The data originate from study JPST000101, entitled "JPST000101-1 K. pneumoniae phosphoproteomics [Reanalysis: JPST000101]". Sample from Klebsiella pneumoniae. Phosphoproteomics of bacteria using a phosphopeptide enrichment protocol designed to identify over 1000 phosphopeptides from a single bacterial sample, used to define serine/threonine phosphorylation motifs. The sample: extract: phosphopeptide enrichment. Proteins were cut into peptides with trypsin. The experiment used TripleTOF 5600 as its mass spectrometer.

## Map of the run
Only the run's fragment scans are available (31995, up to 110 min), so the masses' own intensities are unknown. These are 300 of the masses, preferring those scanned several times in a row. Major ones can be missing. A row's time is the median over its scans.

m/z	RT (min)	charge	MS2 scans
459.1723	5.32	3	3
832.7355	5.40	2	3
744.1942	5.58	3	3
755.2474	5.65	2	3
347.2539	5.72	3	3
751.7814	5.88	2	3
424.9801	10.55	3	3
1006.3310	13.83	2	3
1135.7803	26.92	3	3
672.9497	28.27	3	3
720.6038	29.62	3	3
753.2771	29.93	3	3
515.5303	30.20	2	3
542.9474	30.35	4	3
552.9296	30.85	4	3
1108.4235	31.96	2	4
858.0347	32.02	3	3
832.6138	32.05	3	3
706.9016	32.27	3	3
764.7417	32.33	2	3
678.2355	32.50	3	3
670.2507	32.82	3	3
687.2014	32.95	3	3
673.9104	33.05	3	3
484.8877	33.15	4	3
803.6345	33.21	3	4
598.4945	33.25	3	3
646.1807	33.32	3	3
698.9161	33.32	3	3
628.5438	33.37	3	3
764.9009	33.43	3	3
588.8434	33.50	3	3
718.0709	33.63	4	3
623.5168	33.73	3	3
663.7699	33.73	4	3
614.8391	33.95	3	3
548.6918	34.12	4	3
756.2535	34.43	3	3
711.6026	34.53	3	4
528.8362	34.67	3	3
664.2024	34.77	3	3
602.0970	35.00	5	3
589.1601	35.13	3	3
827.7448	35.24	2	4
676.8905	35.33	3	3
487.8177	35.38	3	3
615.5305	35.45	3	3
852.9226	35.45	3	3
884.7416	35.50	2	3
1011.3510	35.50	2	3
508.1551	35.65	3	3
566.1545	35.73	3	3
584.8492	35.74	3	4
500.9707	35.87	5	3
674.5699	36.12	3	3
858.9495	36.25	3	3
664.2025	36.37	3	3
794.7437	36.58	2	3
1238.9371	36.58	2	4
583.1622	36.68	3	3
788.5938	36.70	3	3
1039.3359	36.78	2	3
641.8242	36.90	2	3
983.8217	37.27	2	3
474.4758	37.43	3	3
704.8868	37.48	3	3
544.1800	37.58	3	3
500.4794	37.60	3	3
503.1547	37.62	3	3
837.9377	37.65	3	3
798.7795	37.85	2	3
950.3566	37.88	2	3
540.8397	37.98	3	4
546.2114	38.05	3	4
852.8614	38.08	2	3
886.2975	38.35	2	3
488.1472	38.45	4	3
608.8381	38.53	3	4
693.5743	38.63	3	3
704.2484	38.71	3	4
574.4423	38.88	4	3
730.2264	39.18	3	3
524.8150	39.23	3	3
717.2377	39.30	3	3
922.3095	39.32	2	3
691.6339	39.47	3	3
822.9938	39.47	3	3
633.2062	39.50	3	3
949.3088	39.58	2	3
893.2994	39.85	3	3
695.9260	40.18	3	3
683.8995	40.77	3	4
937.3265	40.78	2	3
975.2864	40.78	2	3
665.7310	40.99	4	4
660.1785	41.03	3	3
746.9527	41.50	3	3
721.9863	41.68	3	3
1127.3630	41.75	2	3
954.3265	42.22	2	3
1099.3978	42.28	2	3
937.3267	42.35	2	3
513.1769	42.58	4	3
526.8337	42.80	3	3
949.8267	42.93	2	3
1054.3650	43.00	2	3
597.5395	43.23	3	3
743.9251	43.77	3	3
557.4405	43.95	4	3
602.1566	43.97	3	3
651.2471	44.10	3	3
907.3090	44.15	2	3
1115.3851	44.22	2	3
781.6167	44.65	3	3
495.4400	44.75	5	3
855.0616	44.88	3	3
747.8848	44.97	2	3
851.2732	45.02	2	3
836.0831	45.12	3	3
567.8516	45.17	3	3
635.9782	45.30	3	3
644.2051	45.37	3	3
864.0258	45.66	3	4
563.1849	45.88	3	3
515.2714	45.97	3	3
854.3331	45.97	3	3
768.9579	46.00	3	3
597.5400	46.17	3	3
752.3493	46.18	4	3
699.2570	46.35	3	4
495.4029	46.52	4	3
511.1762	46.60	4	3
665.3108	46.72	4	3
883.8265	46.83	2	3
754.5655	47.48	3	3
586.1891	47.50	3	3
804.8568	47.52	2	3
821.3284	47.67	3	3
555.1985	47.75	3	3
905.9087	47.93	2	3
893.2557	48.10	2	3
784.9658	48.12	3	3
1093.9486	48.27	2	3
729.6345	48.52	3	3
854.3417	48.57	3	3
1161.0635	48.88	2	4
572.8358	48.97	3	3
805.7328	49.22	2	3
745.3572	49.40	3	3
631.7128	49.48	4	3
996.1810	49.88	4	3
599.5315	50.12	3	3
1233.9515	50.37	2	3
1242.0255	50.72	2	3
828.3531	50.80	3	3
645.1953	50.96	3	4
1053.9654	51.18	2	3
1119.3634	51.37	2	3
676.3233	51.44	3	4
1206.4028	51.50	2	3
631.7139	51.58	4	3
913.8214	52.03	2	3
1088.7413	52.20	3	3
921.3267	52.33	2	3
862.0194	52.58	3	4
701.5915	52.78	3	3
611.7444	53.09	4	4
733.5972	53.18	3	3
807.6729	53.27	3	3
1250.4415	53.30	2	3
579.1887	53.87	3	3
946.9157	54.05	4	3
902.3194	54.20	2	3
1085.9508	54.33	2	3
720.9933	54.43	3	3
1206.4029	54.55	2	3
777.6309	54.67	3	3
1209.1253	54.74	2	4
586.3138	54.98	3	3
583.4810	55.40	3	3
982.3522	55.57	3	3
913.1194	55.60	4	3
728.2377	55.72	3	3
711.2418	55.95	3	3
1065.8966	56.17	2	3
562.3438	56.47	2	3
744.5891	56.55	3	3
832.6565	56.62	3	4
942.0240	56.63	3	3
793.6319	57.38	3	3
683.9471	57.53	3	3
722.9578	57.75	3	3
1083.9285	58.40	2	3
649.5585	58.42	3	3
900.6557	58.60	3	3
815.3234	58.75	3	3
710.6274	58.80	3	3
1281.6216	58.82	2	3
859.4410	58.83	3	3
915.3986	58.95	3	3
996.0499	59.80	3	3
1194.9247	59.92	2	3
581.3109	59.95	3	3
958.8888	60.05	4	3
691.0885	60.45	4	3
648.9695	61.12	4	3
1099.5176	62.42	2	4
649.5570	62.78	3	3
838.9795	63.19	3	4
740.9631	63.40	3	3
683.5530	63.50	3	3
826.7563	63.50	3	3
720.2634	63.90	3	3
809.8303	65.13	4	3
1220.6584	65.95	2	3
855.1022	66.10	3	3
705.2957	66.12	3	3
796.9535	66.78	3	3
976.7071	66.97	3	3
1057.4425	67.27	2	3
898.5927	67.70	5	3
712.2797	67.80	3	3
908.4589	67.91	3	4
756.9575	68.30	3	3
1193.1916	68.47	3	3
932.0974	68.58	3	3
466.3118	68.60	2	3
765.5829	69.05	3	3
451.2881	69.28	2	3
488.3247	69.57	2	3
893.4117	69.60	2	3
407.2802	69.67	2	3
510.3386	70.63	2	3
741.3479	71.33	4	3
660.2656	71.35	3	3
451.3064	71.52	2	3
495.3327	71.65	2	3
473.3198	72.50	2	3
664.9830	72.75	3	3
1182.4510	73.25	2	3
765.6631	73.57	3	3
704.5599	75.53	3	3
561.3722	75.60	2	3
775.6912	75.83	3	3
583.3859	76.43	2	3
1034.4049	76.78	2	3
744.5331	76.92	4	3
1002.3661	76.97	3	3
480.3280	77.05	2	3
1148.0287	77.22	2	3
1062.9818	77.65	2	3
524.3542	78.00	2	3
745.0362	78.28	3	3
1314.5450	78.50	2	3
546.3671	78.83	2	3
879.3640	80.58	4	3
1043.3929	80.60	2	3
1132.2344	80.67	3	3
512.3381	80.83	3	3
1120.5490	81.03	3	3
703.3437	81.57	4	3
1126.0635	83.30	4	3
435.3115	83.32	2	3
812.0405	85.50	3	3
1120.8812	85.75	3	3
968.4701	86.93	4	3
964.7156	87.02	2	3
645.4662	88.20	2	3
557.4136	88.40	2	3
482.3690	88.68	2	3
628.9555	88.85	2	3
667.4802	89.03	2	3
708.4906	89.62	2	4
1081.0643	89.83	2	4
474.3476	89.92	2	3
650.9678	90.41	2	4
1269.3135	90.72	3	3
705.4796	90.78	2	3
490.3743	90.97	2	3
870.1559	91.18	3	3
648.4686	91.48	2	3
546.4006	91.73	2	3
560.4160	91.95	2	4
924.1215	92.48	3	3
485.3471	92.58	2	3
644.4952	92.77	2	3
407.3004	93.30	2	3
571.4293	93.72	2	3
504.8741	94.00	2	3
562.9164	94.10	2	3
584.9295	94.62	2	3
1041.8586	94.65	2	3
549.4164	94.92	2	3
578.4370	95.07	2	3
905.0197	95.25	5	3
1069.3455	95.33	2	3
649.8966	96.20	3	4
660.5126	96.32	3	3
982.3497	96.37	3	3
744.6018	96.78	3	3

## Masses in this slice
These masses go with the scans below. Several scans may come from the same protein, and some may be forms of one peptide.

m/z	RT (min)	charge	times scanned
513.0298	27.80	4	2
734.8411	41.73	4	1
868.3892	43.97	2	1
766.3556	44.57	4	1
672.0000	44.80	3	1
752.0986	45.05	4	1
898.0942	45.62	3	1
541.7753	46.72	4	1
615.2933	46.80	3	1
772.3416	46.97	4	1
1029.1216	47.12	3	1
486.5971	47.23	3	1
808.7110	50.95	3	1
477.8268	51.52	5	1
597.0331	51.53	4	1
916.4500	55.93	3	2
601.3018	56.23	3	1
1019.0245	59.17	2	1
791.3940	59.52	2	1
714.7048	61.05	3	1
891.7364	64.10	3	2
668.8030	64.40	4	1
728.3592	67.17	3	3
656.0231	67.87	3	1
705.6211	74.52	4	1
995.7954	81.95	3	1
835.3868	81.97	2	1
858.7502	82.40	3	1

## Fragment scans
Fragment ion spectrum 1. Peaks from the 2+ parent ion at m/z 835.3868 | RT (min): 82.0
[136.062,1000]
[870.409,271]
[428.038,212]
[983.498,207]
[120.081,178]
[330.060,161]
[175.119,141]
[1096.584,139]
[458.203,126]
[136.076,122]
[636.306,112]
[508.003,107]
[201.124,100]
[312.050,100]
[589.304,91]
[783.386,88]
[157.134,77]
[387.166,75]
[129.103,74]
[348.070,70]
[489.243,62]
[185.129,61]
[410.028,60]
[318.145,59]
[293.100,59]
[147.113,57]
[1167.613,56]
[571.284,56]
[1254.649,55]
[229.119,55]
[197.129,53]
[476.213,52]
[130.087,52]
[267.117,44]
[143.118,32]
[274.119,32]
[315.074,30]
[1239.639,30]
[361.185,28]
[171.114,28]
Likeliest peptide: S(ph)FTSALLSFFQGER [95%]
Fragment ions:
y7	870.41
y8	983.50
imm F	120.08
y1	175.12
y9	1096.58
y5	636.31
b6-H3PO4	589.30
y6	783.39
y4	489.24
b3-H3PO4	318.15
y10	1167.61
y11	1254.65
b5-H3PO4	476.21
b2	315.07
y3	361.19

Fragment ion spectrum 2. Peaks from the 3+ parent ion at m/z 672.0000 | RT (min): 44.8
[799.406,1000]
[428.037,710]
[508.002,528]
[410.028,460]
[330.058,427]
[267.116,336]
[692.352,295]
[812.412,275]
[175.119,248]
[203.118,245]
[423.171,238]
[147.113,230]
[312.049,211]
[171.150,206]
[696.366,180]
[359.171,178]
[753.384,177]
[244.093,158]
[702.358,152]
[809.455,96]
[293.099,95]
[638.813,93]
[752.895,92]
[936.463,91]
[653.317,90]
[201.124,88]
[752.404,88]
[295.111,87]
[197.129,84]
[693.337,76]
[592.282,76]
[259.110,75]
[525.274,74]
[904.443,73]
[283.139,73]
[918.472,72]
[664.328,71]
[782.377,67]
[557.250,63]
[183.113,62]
Likeliest peptide: M(ox)FQLSVQDIHPGQQAGNK [90%]
Fragment ions:
y8	799.41
a2	267.12
b3	423.17
y1	147.11
y13^2+	696.37
b3-CH4SO	359.17
y7	702.36
y9	936.46
b2	295.11
y10^2+	525.27
int(PGQ)	283.14
y8-NH3	782.38

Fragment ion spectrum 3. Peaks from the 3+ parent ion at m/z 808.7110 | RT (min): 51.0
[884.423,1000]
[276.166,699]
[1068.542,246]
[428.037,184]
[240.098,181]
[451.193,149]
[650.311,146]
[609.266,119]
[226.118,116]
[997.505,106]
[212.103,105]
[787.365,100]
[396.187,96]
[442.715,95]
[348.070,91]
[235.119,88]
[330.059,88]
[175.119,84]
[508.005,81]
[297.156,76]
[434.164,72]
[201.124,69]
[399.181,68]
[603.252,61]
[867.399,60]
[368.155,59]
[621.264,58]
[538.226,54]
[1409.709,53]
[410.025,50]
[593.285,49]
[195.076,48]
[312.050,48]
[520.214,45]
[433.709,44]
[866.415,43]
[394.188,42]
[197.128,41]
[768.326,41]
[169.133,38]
Likeliest peptide: EQQTS(ph)TFLGNGIAIPHGTTDTR [45%] / EQQT(ph)STFLGNGIAIPHGTTDTR [25%] / EQQTST(ph)FLGNGIAIPHGTTDTR [20%]
Positional isomers that this scan does not fully resolve.
Fragment ions (first sequence):
y8	884.42
y2	276.17
y10	1068.54
b2-H2O	240.10
y6	650.31
int(PHGTTD)	609.27
y9	997.51
y7	787.37
y8^2+	442.72
int(PH)	235.12
y1	175.12
y8-NH3	867.40
b3-H2O	368.16
y14	1409.71
y5	593.29
y8-H2O^2+	433.71
y8-H2O	866.42
y7^2+	394.19

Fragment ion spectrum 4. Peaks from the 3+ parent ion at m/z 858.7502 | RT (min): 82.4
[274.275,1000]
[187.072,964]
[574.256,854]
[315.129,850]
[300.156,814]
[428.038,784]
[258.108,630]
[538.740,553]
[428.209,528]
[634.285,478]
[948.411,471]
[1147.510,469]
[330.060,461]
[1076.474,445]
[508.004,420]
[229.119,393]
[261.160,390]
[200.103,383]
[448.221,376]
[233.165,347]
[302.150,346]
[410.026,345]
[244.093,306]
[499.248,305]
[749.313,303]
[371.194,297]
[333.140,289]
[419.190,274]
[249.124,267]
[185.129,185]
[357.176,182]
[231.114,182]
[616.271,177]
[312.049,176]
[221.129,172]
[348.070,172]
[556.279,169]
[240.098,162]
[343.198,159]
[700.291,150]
Likeliest peptide: FTAQGEDAQQALDAIGEAIAAGLGEGA [90%]
Fragment ions:
y4-H2O	315.13
int(ALD)	300.16
y3-H2O	258.11
b6	634.29
b9	948.41
b11	1147.51
b10	1076.47
int(AAG)	200.10
b4	448.22
b3-H2O	302.15
int(GEG)	244.09
b7	749.31
int(ALDA)	371.19
y4	333.14
b2	249.12
int(DAIG)	357.18
b2-H2O	231.11
b6-H2O	616.27
a2	221.13
y7-H2O	556.28

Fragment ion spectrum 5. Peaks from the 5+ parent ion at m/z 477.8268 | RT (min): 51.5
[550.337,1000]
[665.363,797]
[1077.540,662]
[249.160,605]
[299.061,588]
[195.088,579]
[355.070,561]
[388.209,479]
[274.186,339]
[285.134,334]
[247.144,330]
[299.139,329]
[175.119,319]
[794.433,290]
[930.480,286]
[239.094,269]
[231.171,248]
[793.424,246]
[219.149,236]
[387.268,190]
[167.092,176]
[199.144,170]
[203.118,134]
Likeliest peptide: LYYGHFMC(cam)HVFHQDYIVR [90%]
Fragment ions:
y4	550.34
y5	665.36
y8	1077.54
a2	249.16
int(GH)	195.09
y6-H2O^2+	388.21
y2	274.19
int(HF)	285.13
int(VF)	247.14
y1	175.12
y7	930.48
y6	793.42
int(VF-CO)	219.15
y3	387.27
int(GH-CO)	167.09

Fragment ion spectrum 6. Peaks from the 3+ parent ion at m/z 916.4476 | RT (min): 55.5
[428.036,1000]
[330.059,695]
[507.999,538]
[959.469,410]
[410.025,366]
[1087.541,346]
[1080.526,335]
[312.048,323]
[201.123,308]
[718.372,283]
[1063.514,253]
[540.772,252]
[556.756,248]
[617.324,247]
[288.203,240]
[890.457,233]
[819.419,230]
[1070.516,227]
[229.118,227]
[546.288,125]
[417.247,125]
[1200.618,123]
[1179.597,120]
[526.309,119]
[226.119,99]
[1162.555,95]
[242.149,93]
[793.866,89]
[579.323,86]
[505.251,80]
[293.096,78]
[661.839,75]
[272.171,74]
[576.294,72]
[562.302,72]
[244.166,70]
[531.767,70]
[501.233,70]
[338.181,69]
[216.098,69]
Likeliest peptide: QLTHVLSDDAVAAQLQS(ph)ATTAEELR [99%]
Fragment ions:
y9-H3PO4	959.47
y10-H3PO4	1087.54
b10	1080.53
int(LS)	201.12
y6	718.37
b10-NH3	1063.51
b10^2+	540.77
y5	617.32
y2	288.20
y8	890.46
y7	819.42
y4	546.29
y3	417.25
y11-H3PO4	1200.62
b11	1179.60
b2	242.15
b5	579.32
b9^2+	505.25
b5-NH3	562.30
b10-H2O^2+	531.77
int(THV)	338.18

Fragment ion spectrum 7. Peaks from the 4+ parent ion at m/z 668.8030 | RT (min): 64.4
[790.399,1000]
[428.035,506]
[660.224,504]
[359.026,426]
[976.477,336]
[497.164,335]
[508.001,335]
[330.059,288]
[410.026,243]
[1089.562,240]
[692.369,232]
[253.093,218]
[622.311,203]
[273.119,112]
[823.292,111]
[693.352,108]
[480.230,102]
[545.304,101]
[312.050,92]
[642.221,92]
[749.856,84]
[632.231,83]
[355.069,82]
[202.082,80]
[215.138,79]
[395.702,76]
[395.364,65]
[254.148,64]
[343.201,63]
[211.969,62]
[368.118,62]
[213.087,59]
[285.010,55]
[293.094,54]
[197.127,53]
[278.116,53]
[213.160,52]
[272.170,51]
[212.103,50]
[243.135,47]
Likeliest peptide: DHDEYYNQFSNAVLWPAFHYR [99%]
Fragment ions:
y6	790.40
b5	660.22
y7	976.48
b4	497.16
y8	1089.56
b2	253.09
y4	622.31
int(SNA)	273.12
b6	823.29
y5	693.35
y7-NH3^2+	480.23
b5-H2O	642.22
a5	632.23
int(SN)	202.08
y6^2+	395.70
b3	368.12
int(YN)	278.12
int(VL)	213.16

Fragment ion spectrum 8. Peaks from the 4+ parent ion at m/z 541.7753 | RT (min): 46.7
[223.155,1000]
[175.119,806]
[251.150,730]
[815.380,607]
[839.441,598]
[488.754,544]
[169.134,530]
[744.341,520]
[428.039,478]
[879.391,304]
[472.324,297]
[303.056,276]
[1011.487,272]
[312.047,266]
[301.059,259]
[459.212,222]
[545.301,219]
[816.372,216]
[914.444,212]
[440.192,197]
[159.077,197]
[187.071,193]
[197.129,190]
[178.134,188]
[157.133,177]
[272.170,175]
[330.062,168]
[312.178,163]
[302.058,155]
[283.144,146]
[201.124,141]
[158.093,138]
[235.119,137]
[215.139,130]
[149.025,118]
Likeliest peptide: HILAEFQHLPVAGEYM(ox)HR [90%]
Fragment ions:
a2	223.16
y1	175.12
b2	251.15
y7-CH4SO	815.38
b7	839.44
b8^2+	488.75
int(PV-CO)	169.13
y6-CH4SO	744.34
y3	459.21
b9^2+	545.30
y8-CH4SO	914.44
y7^2+	440.19
int(GE-CO)	159.08
int(GE)	187.07
int(PV)	197.13
y2	312.18
y1-NH3	158.09

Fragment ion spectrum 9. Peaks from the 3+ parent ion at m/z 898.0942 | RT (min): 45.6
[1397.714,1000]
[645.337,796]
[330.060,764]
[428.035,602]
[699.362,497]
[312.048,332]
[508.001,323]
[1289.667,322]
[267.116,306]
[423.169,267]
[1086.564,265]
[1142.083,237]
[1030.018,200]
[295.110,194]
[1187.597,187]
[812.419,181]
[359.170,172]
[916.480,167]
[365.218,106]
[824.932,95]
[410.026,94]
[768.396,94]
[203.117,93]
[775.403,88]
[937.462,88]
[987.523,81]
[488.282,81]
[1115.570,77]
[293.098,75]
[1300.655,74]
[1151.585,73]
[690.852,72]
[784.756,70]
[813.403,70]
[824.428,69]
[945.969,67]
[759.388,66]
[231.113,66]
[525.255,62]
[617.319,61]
Likeliest peptide: M(ox)FQLS(ph)VQDIHPGQQAGNKEEAIR [99%]
Fragment ions:
y13	1397.71
y13^2+	699.36
a2	267.12
b3	423.17
y20-H3PO4^2+	1086.56
y19-H3PO4^2+	1030.02
b2	295.11
b3-CH4SO	359.17
y8	916.48
y15^2+ isotope	824.93
y17-NH3^2+	937.46
y9	987.52
y4	488.28
y10	1115.57
y12	1300.66
y13-NH3^2+	690.85
y15^2+	824.43
y17^2+	945.97
b2-CH4SO	231.11
y5	617.32

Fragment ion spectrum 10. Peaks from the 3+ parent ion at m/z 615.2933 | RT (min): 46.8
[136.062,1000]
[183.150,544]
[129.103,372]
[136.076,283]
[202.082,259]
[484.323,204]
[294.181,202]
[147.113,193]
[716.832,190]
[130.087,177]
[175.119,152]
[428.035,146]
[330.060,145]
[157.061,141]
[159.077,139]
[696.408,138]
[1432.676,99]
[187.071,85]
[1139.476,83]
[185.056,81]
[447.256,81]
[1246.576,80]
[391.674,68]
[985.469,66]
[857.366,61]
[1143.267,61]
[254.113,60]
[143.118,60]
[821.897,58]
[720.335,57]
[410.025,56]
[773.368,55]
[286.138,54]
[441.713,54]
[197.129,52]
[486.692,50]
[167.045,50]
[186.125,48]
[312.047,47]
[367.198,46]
Likeliest peptide: SNPLGENFNYREEFK [99%]
Fragment ions:
y1-H2O	129.10
imm Y	136.08
b2	202.08
y2	294.18
y1	147.11
y11^2+	716.83
y1-NH3	130.09
y11	1432.68
b2-NH3	185.06
y9	1246.58
y7	985.47
y13^2+	821.90
y12^2+	773.37

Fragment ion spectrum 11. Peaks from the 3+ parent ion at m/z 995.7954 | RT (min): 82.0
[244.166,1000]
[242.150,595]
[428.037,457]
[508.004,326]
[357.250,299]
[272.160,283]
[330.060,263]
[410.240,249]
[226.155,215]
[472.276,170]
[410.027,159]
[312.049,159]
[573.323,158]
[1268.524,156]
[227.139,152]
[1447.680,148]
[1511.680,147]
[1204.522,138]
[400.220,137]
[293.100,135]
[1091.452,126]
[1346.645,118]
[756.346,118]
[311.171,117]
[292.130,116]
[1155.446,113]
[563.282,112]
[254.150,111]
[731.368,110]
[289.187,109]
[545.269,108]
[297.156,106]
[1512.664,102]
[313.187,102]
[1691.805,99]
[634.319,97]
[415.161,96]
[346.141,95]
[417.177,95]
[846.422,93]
Likeliest peptide: AELPAGVESVADQDENGESREAN(deam)GMPRR [15%] / AELPAGVESVADQDEN(deam)GESREANGMPRR [10%] / AELPAGVESVADQDENGESREANGMPRR selected as M+1 [10%] / something unlisted [65%]
Fragment ions (first sequence):
b15	1511.68
y6	731.37

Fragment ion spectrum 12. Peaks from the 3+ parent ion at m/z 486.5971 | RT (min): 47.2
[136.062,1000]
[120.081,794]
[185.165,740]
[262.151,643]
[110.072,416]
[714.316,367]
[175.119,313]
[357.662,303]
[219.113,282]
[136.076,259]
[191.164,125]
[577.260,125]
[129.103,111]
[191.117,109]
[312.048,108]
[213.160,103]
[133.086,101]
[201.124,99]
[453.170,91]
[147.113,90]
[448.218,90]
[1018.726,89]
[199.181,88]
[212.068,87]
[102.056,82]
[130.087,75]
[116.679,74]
Likeliest peptide: LVFAVTIHEADSR [99%]
Fragment ions:
imm F	120.08
a2	185.17
y2	262.15
imm H	110.07
y6	714.32
y1	175.12
y6^2+	357.66
int(FA)	219.11
y5	577.26
int(FA-CO)	191.12
b2	213.16
int(VT)	201.12
int(HEAD)	453.17
y4	448.22
imm E	102.06

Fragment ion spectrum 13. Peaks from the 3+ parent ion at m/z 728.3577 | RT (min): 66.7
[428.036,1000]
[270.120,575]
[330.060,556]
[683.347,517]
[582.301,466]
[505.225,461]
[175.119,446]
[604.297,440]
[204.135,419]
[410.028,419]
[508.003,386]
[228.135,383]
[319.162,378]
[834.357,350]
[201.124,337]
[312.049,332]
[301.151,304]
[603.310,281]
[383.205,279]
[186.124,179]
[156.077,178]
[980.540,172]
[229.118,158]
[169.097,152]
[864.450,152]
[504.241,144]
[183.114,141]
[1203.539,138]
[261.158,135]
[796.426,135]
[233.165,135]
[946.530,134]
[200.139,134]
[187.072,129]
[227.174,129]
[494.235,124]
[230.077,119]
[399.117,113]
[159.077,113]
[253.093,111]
Likeliest peptide: VTDGQAFDLDASVFLVGEDGK [90%]
Fragment ions:
y5	505.23
y6	604.30
y2	204.14
y3	319.16
b8	834.36
b2	201.12
y3-H2O	301.15
y2-H2O	186.12
y8	864.45
b2-H2O	183.11

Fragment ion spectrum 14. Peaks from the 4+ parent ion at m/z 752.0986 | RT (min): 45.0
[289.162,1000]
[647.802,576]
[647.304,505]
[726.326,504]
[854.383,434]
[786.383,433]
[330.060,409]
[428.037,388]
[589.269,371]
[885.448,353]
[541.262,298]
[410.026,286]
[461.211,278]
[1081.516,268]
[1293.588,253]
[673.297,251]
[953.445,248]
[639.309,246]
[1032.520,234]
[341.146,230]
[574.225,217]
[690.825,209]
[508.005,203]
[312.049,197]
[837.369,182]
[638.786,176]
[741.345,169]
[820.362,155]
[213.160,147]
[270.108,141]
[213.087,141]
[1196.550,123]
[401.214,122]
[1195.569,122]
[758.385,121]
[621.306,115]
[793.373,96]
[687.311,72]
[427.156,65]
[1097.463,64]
Likeliest peptide: VLSDSHFVFYNNTTSPDGAVQHQGDNR [99%]
Fragment ions:
y2	289.16
y12^2+ isotope	647.80
y12^2+	647.30
y6	726.33
y7	854.38
b7	786.38
y5	589.27
b8	885.45
y10^2+	541.26
y4	461.21
y10	1081.52
y12	1293.59
y8	953.45
b6	639.31
b9	1032.52
int(PDGA)	341.15
y13^2+	690.83
y7-NH3	837.37
y12-NH3^2+	638.79
y14^2+	741.35
b2	213.16
int(PDG)	270.11
int(PD)	213.09
y11	1196.55
b10	1195.57
a7	758.39
b6-H2O	621.31
int(SDSH)	427.16

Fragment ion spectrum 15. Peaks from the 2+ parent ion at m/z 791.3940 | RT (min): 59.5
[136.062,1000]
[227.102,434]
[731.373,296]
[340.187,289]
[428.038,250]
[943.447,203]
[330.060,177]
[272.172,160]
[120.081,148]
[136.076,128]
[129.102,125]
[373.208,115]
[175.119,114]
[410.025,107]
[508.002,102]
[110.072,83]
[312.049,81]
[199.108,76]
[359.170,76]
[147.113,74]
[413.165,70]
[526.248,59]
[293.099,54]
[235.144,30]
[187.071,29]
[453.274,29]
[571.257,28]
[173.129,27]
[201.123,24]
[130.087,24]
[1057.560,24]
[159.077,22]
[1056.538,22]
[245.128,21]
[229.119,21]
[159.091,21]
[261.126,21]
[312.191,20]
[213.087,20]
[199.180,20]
Likeliest peptide: DAPEIIPDPFNPEK [99%]
Fragment ions:
y6	731.37
int(PEI)	340.19
y8	943.45
imm F	120.08
y1-H2O	129.10
y3	373.21
int(PFN)	359.17
y1	147.11
b4	413.17
b5	526.25
b2	187.07
int(PEII)	453.27
y1-NH3	130.09
a2	159.08
y9	1056.54

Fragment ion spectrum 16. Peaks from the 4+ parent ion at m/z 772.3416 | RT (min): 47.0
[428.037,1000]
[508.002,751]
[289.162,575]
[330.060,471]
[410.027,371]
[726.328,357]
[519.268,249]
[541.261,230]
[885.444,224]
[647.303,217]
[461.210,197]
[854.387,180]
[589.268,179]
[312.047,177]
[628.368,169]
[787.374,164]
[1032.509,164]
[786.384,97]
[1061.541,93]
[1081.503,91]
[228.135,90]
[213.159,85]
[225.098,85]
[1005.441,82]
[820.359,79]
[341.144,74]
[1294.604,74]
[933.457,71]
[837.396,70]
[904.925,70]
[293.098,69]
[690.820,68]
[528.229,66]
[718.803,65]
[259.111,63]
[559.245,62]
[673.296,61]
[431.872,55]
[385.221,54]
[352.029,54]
Likeliest peptide: VLSDSHFVFY(ph)NNTTSPDGAVQHQGDNR selected as M+1 [45%] / VLSDSHFVFYNNTTS(ph)PDGAVQHQGDNR selected as M+1 [20%] / VLSDSHFVFYNNTT(ph)SPDGAVQHQGDNR selected as M+1 [10%] / VLSDSHFVFYNNT(ph)TSPDGAVQHQGDNR selected as M+1 [10%] / something unlisted [15%]
Positional isomers that this scan does not fully resolve.
Fragment ions (first sequence):
y2	289.16
y6	726.33
y10^2+	541.26
b8	885.44
y12^2+	647.30
y4	461.21
y7	854.39
y5	589.27
b9	1032.51
b7	786.38
y10	1081.50
int(GAV)	228.14
b2	213.16
int(PDGA)	341.14
y13^2+	690.82
y12^3+	431.87

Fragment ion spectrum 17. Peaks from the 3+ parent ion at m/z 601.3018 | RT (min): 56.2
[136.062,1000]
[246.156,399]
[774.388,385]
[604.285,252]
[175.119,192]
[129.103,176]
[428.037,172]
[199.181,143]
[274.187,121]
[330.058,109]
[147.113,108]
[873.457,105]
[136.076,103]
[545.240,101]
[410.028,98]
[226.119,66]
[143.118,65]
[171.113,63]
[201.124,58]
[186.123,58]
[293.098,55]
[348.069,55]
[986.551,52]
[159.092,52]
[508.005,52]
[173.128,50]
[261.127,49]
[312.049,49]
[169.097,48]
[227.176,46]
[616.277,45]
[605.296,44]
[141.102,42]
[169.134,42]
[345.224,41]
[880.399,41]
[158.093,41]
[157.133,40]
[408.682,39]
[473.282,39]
Likeliest peptide: EAPSM(ox)NVALVGLGWDAR [90%]
Fragment ions:
y2	246.16
y7	774.39
y5	604.29
y1	175.12
y8	873.46
int(PSM(ox)NV)	545.24
y9	986.55
imm W	159.09
int(PSM(ox)NVA)	616.28
y1-NH3	158.09

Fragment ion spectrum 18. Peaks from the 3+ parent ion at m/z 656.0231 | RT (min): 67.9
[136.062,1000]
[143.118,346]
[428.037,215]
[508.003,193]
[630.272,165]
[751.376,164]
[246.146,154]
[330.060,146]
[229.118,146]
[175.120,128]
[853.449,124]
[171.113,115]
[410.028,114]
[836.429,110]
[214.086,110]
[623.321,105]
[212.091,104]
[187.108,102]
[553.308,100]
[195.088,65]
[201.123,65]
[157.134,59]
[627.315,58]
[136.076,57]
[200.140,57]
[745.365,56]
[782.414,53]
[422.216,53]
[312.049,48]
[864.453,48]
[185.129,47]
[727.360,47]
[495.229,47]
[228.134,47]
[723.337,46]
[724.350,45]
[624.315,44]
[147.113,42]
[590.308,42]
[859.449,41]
Likeliest peptide: AVGQGFAGGLAALATQHGINI [90%]
Fragment ions:
a2	143.12
y2	246.15
y2-NH3	229.12
y8	853.45
b2	171.11
y8-NH3	836.43
y5	553.31
a3	200.14
b9	745.37
y7	782.41
int(HGIN)	422.22
b9-H2O	727.36
b3	228.13

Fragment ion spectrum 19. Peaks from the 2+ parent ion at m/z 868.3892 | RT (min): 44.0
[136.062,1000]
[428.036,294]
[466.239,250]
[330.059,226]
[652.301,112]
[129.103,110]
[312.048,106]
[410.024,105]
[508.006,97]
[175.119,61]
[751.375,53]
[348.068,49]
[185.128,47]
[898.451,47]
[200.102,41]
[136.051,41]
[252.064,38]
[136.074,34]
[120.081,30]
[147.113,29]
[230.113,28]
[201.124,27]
Likeliest peptide: IAAQSES(ph)AFVADGYAR [45%] / IAAQS(ph)ESAFVADGYAR [40%]
Positional isomers that this scan does not fully resolve.
Fragment ions (first sequence):
y4	466.24
y6	652.30
y1	175.12
y7	751.38
b2	185.13
y8	898.45
imm Y	136.07
imm F	120.08

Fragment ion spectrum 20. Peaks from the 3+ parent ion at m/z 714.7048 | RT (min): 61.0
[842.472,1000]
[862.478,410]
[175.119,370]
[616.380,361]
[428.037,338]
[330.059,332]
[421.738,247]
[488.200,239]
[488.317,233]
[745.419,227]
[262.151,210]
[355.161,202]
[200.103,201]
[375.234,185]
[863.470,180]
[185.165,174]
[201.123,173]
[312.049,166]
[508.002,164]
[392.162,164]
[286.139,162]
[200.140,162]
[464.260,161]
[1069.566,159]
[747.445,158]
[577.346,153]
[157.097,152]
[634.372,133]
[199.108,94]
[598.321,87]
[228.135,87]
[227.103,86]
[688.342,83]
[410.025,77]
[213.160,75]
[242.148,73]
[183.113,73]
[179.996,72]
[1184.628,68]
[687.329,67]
Likeliest peptide: LVNHLGIDLGS(ph)TPEQILSR [50%] / LVNHLGIDLGST(ph)PEQILSR [45%]
Positional isomers that this scan does not fully resolve.
Fragment ions (first sequence):
y7	842.47
b8	862.48
y1	175.12
y5	616.38
y7^2+	421.74
y4	488.32
y6	745.42
y2	262.15
int(PEQ)	355.16
y3	375.23
a2	185.17
int(LS)	201.12
int(GID)	286.14
b4	464.26
y10-H3PO4	1069.57
b7	747.45
b5	577.35
b6	634.37
int(TP)	199.11
int(PE)	227.10
b2	213.16
int(QI)	242.15
int(LS-H2O)	183.11

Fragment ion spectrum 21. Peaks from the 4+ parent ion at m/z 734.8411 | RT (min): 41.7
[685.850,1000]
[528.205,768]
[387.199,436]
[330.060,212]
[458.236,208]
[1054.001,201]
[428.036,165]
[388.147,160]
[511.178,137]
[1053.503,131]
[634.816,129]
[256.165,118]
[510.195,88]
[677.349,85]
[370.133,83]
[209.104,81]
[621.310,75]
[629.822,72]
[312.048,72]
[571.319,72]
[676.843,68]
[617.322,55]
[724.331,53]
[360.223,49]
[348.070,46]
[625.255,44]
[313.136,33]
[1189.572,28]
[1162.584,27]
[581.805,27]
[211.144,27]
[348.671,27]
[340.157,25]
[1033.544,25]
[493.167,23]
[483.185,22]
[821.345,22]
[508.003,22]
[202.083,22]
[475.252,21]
Likeliest peptide: no confident match

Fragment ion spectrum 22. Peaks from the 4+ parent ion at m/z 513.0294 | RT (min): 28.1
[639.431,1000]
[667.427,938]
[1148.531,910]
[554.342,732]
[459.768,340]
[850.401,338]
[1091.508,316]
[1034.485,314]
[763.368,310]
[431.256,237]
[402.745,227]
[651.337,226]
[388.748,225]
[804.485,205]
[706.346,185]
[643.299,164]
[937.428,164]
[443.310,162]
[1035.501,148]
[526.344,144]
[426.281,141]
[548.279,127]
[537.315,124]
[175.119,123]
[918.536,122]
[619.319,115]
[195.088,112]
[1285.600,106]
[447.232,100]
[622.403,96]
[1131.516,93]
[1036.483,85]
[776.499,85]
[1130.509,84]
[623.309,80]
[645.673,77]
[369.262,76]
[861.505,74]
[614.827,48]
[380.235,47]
Likeliest peptide: GRIGVAIHNLAT(ph)GARIGHR [90%]
Fragment ions:
a7	639.43
b7	667.43
b6	554.34
b9^2+	459.77
b8^2+	402.75
b8	804.49
a6	526.34
int(RIGV)	426.28
b6-NH3	537.32
y1	175.12
b9	918.54
y11^2+	623.31

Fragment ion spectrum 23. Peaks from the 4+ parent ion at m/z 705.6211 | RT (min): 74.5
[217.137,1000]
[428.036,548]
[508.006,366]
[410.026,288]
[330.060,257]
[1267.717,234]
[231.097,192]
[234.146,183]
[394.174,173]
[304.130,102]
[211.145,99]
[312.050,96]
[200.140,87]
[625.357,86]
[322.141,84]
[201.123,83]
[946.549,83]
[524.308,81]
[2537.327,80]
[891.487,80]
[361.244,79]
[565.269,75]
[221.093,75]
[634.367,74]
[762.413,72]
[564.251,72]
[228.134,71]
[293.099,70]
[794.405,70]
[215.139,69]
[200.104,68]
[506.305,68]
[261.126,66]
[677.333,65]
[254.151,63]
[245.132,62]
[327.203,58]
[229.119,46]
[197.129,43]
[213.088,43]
Likeliest peptide: MIYGTLTEELSNTVHALALHTYTIK [90%]
Fragment ions:
a2	217.14
y11	1267.72
int(YGT-H2O)	304.13
y5	625.36
int(YGT)	322.14
y4	524.31
y3	361.24
y11^2+	634.37
y6	762.41
b2	245.13

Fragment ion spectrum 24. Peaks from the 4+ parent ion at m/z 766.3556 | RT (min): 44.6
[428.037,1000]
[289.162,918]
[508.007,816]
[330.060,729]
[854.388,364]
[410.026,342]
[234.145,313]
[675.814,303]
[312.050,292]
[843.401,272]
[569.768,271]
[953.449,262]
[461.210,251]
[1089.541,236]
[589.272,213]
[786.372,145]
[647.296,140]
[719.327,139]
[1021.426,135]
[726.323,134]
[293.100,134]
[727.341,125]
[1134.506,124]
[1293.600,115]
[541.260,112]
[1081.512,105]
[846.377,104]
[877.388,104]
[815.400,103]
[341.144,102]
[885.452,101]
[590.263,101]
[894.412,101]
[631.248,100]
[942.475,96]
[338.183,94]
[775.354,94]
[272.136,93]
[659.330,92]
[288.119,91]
Likeliest peptide: (cam)-VLSDSHFVFYNNTTSPDGAVQHQGDNR [35%] / something unlisted [65%]
Fragment ions:
y2	289.16
y7	854.39
b7	843.40
y8	953.45
y4	461.21
b9	1089.54
y5	589.27
y12^2+	647.30
y6	726.32
y12	1293.60
y10^2+	541.26
y10	1081.51
a7	815.40
int(PDGA)	341.14
y11-NH3^2+	590.26
b8	942.48
y2-NH3	272.14

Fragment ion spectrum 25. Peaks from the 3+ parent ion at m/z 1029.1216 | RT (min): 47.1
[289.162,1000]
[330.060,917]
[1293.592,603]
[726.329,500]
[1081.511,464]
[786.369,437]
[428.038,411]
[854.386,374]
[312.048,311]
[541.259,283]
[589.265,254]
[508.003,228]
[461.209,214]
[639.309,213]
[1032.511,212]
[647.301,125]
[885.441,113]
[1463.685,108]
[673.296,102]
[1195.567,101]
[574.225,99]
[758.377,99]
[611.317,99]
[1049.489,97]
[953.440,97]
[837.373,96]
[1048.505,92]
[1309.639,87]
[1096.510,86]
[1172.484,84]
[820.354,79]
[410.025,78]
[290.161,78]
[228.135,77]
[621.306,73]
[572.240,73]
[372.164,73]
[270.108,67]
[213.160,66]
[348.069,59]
Against scan 14, the neutral mass is about 79.98 Da heavier. Recurring here: scan 14's y5, y6, y7, y8, y10, y10^2+, y12 and y12^2+.
Likeliest peptide: VLSDSHFVFYNNTTS(ph)PDGAVQHQGDNR [80%] / VLSDSHFVFYNNT(ph)TSPDGAVQHQGDNR [10%] / VLSDSHFVFYNNTT(ph)SPDGAVQHQGDNR [5%]
Positional isomers that this scan does not fully resolve.
Fragment ions (first sequence):
y2	289.16
y12	1293.59
y6	726.33
y10	1081.51
b7	786.37
y7	854.39
y10^2+	541.26
y5	589.27
y4	461.21
b6	639.31
b9	1032.51
y12^2+	647.30
b8	885.44
y14-H3PO4	1463.69
b10	1195.57
a7	758.38
a6	611.32
y8	953.44
y7-NH3	837.37
b11	1309.64
int(VQ)	228.14
b6-H2O	621.31
y5-NH3	572.24
int(SHF)	372.16
int(PDG)	270.11
b2	213.16

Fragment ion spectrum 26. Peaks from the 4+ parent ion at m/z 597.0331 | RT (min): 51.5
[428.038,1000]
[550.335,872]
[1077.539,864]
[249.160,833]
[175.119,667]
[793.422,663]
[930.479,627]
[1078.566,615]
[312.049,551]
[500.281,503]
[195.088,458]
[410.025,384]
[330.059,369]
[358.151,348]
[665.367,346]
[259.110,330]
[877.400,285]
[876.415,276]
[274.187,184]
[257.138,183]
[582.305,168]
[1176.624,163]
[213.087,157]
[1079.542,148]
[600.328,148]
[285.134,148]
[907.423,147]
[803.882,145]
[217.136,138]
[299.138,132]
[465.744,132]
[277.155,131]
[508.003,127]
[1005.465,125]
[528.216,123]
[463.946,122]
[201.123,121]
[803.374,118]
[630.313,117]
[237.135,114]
The same neutral mass as scan 5, in a different charge state and at about the same time. Shared peaks include that scan's y1, y2, y4, y5, y6, y7 and y8.
Likeliest peptide: LYYGHFMC(cam)HVFHQDYIVR [99%]
Fragment ions:
y4	550.34
y8	1077.54
a2	249.16
y1	175.12
y6	793.42
y7	930.48
int(GH)	195.09
int(YGH)	358.15
y5	665.37
y13^2+	876.42
y2	274.19
int(HF-CO)	257.14
y9	1176.62
int(HF)	285.13
y7^2+	465.74
b2	277.16
int(HV)	237.14

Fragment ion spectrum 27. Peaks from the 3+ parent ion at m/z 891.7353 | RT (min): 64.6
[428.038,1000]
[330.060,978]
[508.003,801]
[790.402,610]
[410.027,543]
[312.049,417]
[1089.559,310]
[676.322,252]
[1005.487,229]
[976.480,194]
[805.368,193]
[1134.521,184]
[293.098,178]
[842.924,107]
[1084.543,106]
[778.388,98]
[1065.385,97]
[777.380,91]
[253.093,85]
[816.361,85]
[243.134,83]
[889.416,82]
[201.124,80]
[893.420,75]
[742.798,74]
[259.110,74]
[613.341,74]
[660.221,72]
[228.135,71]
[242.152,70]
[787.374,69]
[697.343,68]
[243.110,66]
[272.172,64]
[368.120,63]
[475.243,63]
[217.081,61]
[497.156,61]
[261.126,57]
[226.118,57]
Likeliest peptide: DHDEYYNQFSNAVLWPAFHYR selected as M+1 [80%] / DHDEYYNQFSN(deam)AVLWPAFHYR [15%]
The extra dalton could be deamidation or an isotope peak.
Fragment ions (first sequence):
y6	790.40
y8	1089.56
y5-NH3	676.32
y7	976.48
b8	1065.39
b2	253.09
b12^2+	742.80
b5	660.22
b3	368.12
y3	475.24
b4	497.16

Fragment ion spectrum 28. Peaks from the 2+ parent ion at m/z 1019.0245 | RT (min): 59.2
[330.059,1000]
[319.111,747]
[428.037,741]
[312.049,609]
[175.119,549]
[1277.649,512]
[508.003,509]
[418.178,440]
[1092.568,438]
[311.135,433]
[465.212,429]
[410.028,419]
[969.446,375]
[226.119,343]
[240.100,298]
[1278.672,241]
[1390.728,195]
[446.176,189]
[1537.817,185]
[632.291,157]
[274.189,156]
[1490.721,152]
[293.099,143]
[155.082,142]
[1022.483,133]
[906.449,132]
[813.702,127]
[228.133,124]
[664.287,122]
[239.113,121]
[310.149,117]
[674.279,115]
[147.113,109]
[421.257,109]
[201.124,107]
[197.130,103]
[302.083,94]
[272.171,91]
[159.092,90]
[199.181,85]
Likeliest peptide: QQAATFLNAGSAEEVVFVR [90%]
Fragment ions:
y1	175.12
y12	1277.65
y10	1092.57
b3-NH3	311.14
b2-NH3	240.10
y13	1390.73
y14	1537.82
y2	274.19
b2-H2O	239.11
b3-H2O	310.15
y3	421.26

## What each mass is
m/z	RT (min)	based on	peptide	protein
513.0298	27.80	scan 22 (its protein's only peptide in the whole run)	GRIGVAIHNLAT(ph)GARIGHR	blaBKC-1 (rests on one peptide)
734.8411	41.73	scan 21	no label	-
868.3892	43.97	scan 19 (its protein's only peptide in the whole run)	IAAQSES(ph)AFVADGYAR (site uncertain)	Alpha/beta hydrolase (A0A422ZD53) (rests on one peptide)
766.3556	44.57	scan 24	(cam)-VLSDSHFVFYNNTTSPDGAVQHQGDNR (only a guess)	terE, if the peptide is right
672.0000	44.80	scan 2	M(ox)FQLSVQDIHPGQQAGNK	fruB
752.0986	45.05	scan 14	VLSDSHFVFYNNTTSPDGAVQHQGDNR	terE
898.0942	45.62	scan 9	M(ox)FQLS(ph)VQDIHPGQQAGNKEEAIR	fruB
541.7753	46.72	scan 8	HILAEFQHLPVAGEYM(ox)HR	dld
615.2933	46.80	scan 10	SNPLGENFNYREEFK	katG
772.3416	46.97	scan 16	VLSDSHFVFY(ph)NNTTSPDGAVQHQGDNR selected as M+1 (only a guess)	terE, if the peptide is right
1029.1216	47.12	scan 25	VLSDSHFVFYNNTTS(ph)PDGAVQHQGDNR (site uncertain)	terE
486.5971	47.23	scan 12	LVFAVTIHEADSR	terE
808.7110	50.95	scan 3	EQQTS(ph)TFLGNGIAIPHGTTDTR (site uncertain)	fruB
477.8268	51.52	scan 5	LYYGHFMC(cam)HVFHQDYIVR	dld
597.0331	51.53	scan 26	LYYGHFMC(cam)HVFHQDYIVR	dld
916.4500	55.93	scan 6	QLTHVLSDDAVAAQLQS(ph)ATTAEELR	fruB
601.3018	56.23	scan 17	EAPSM(ox)NVALVGLGWDAR	terE
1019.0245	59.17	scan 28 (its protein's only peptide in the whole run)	QQAATFLNAGSAEEVVFVR	sufS (rests on one peptide)
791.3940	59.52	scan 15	DAPEIIPDPFNPEK	katG
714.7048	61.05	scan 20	LVNHLGIDLGS(ph)TPEQILSR (site uncertain)	dld
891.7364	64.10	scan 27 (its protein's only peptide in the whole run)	DHDEYYNQFSNAVLWPAFHYR selected as M+1 (uncertain)	otsA (rests on one peptide)
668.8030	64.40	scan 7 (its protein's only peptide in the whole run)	DHDEYYNQFSNAVLWPAFHYR	otsA (rests on one peptide)
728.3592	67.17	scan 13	VTDGQAFDLDASVFLVGEDGK	terE (or a close relative)
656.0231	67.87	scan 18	AVGQGFAGGLAALATQHGINI	terE
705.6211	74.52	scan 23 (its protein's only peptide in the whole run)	MIYGTLTEELSNTVHALALHTYTIK	DNA-binding transcriptional regulator BolA (A0A6B2EWI5) (rests on one peptide)
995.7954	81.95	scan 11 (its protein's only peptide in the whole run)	AELPAGVESVADQDENGESREAN(deam)GMPRR (only a guess)	rne, if the peptide is right (rests on one peptide)
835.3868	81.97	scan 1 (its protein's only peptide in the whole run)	S(ph)FTSALLSFFQGER	3-oxoadipate enol-lactonase (A0A2X3H6J4) (rests on one peptide)
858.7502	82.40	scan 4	FTAQGEDAQQALDAIGEAIAAGLGEGA	fruB

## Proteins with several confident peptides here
- Scans 2, 3, 4, 6 and 9: 5 peptides of Multiphosphoryl transfer protein (fruB, A0A658GRQ3). These scans cover residues 1-23, 47-68, 112-136 and 350-376 of its 376 residues.
- Scans 5, 8, 20 and 26: 3 peptides of Quinone-dependent D-lactate dehydrogenase (dld, A6TBL6). These scans cover residues 187-205, 295-312 and 485-502 of its 581 residues.
- Scans 10 and 15: 2 peptides of Catalase-peroxidase (katG, A6T9H9). These scans cover residues 53-67 and 354-367 of its 725 residues.
- Scans 12, 13, 14, 17, 18 and 25: 5 peptides of Chemical-damaging agent resistance protein C (terE, A0A2U8T1Z9). These scans cover residues 16-80, 105-117 and 171-191 of its 191 residues. 1 of the peptides could also come from a close relative. Scans 16 and 24 may belong here too.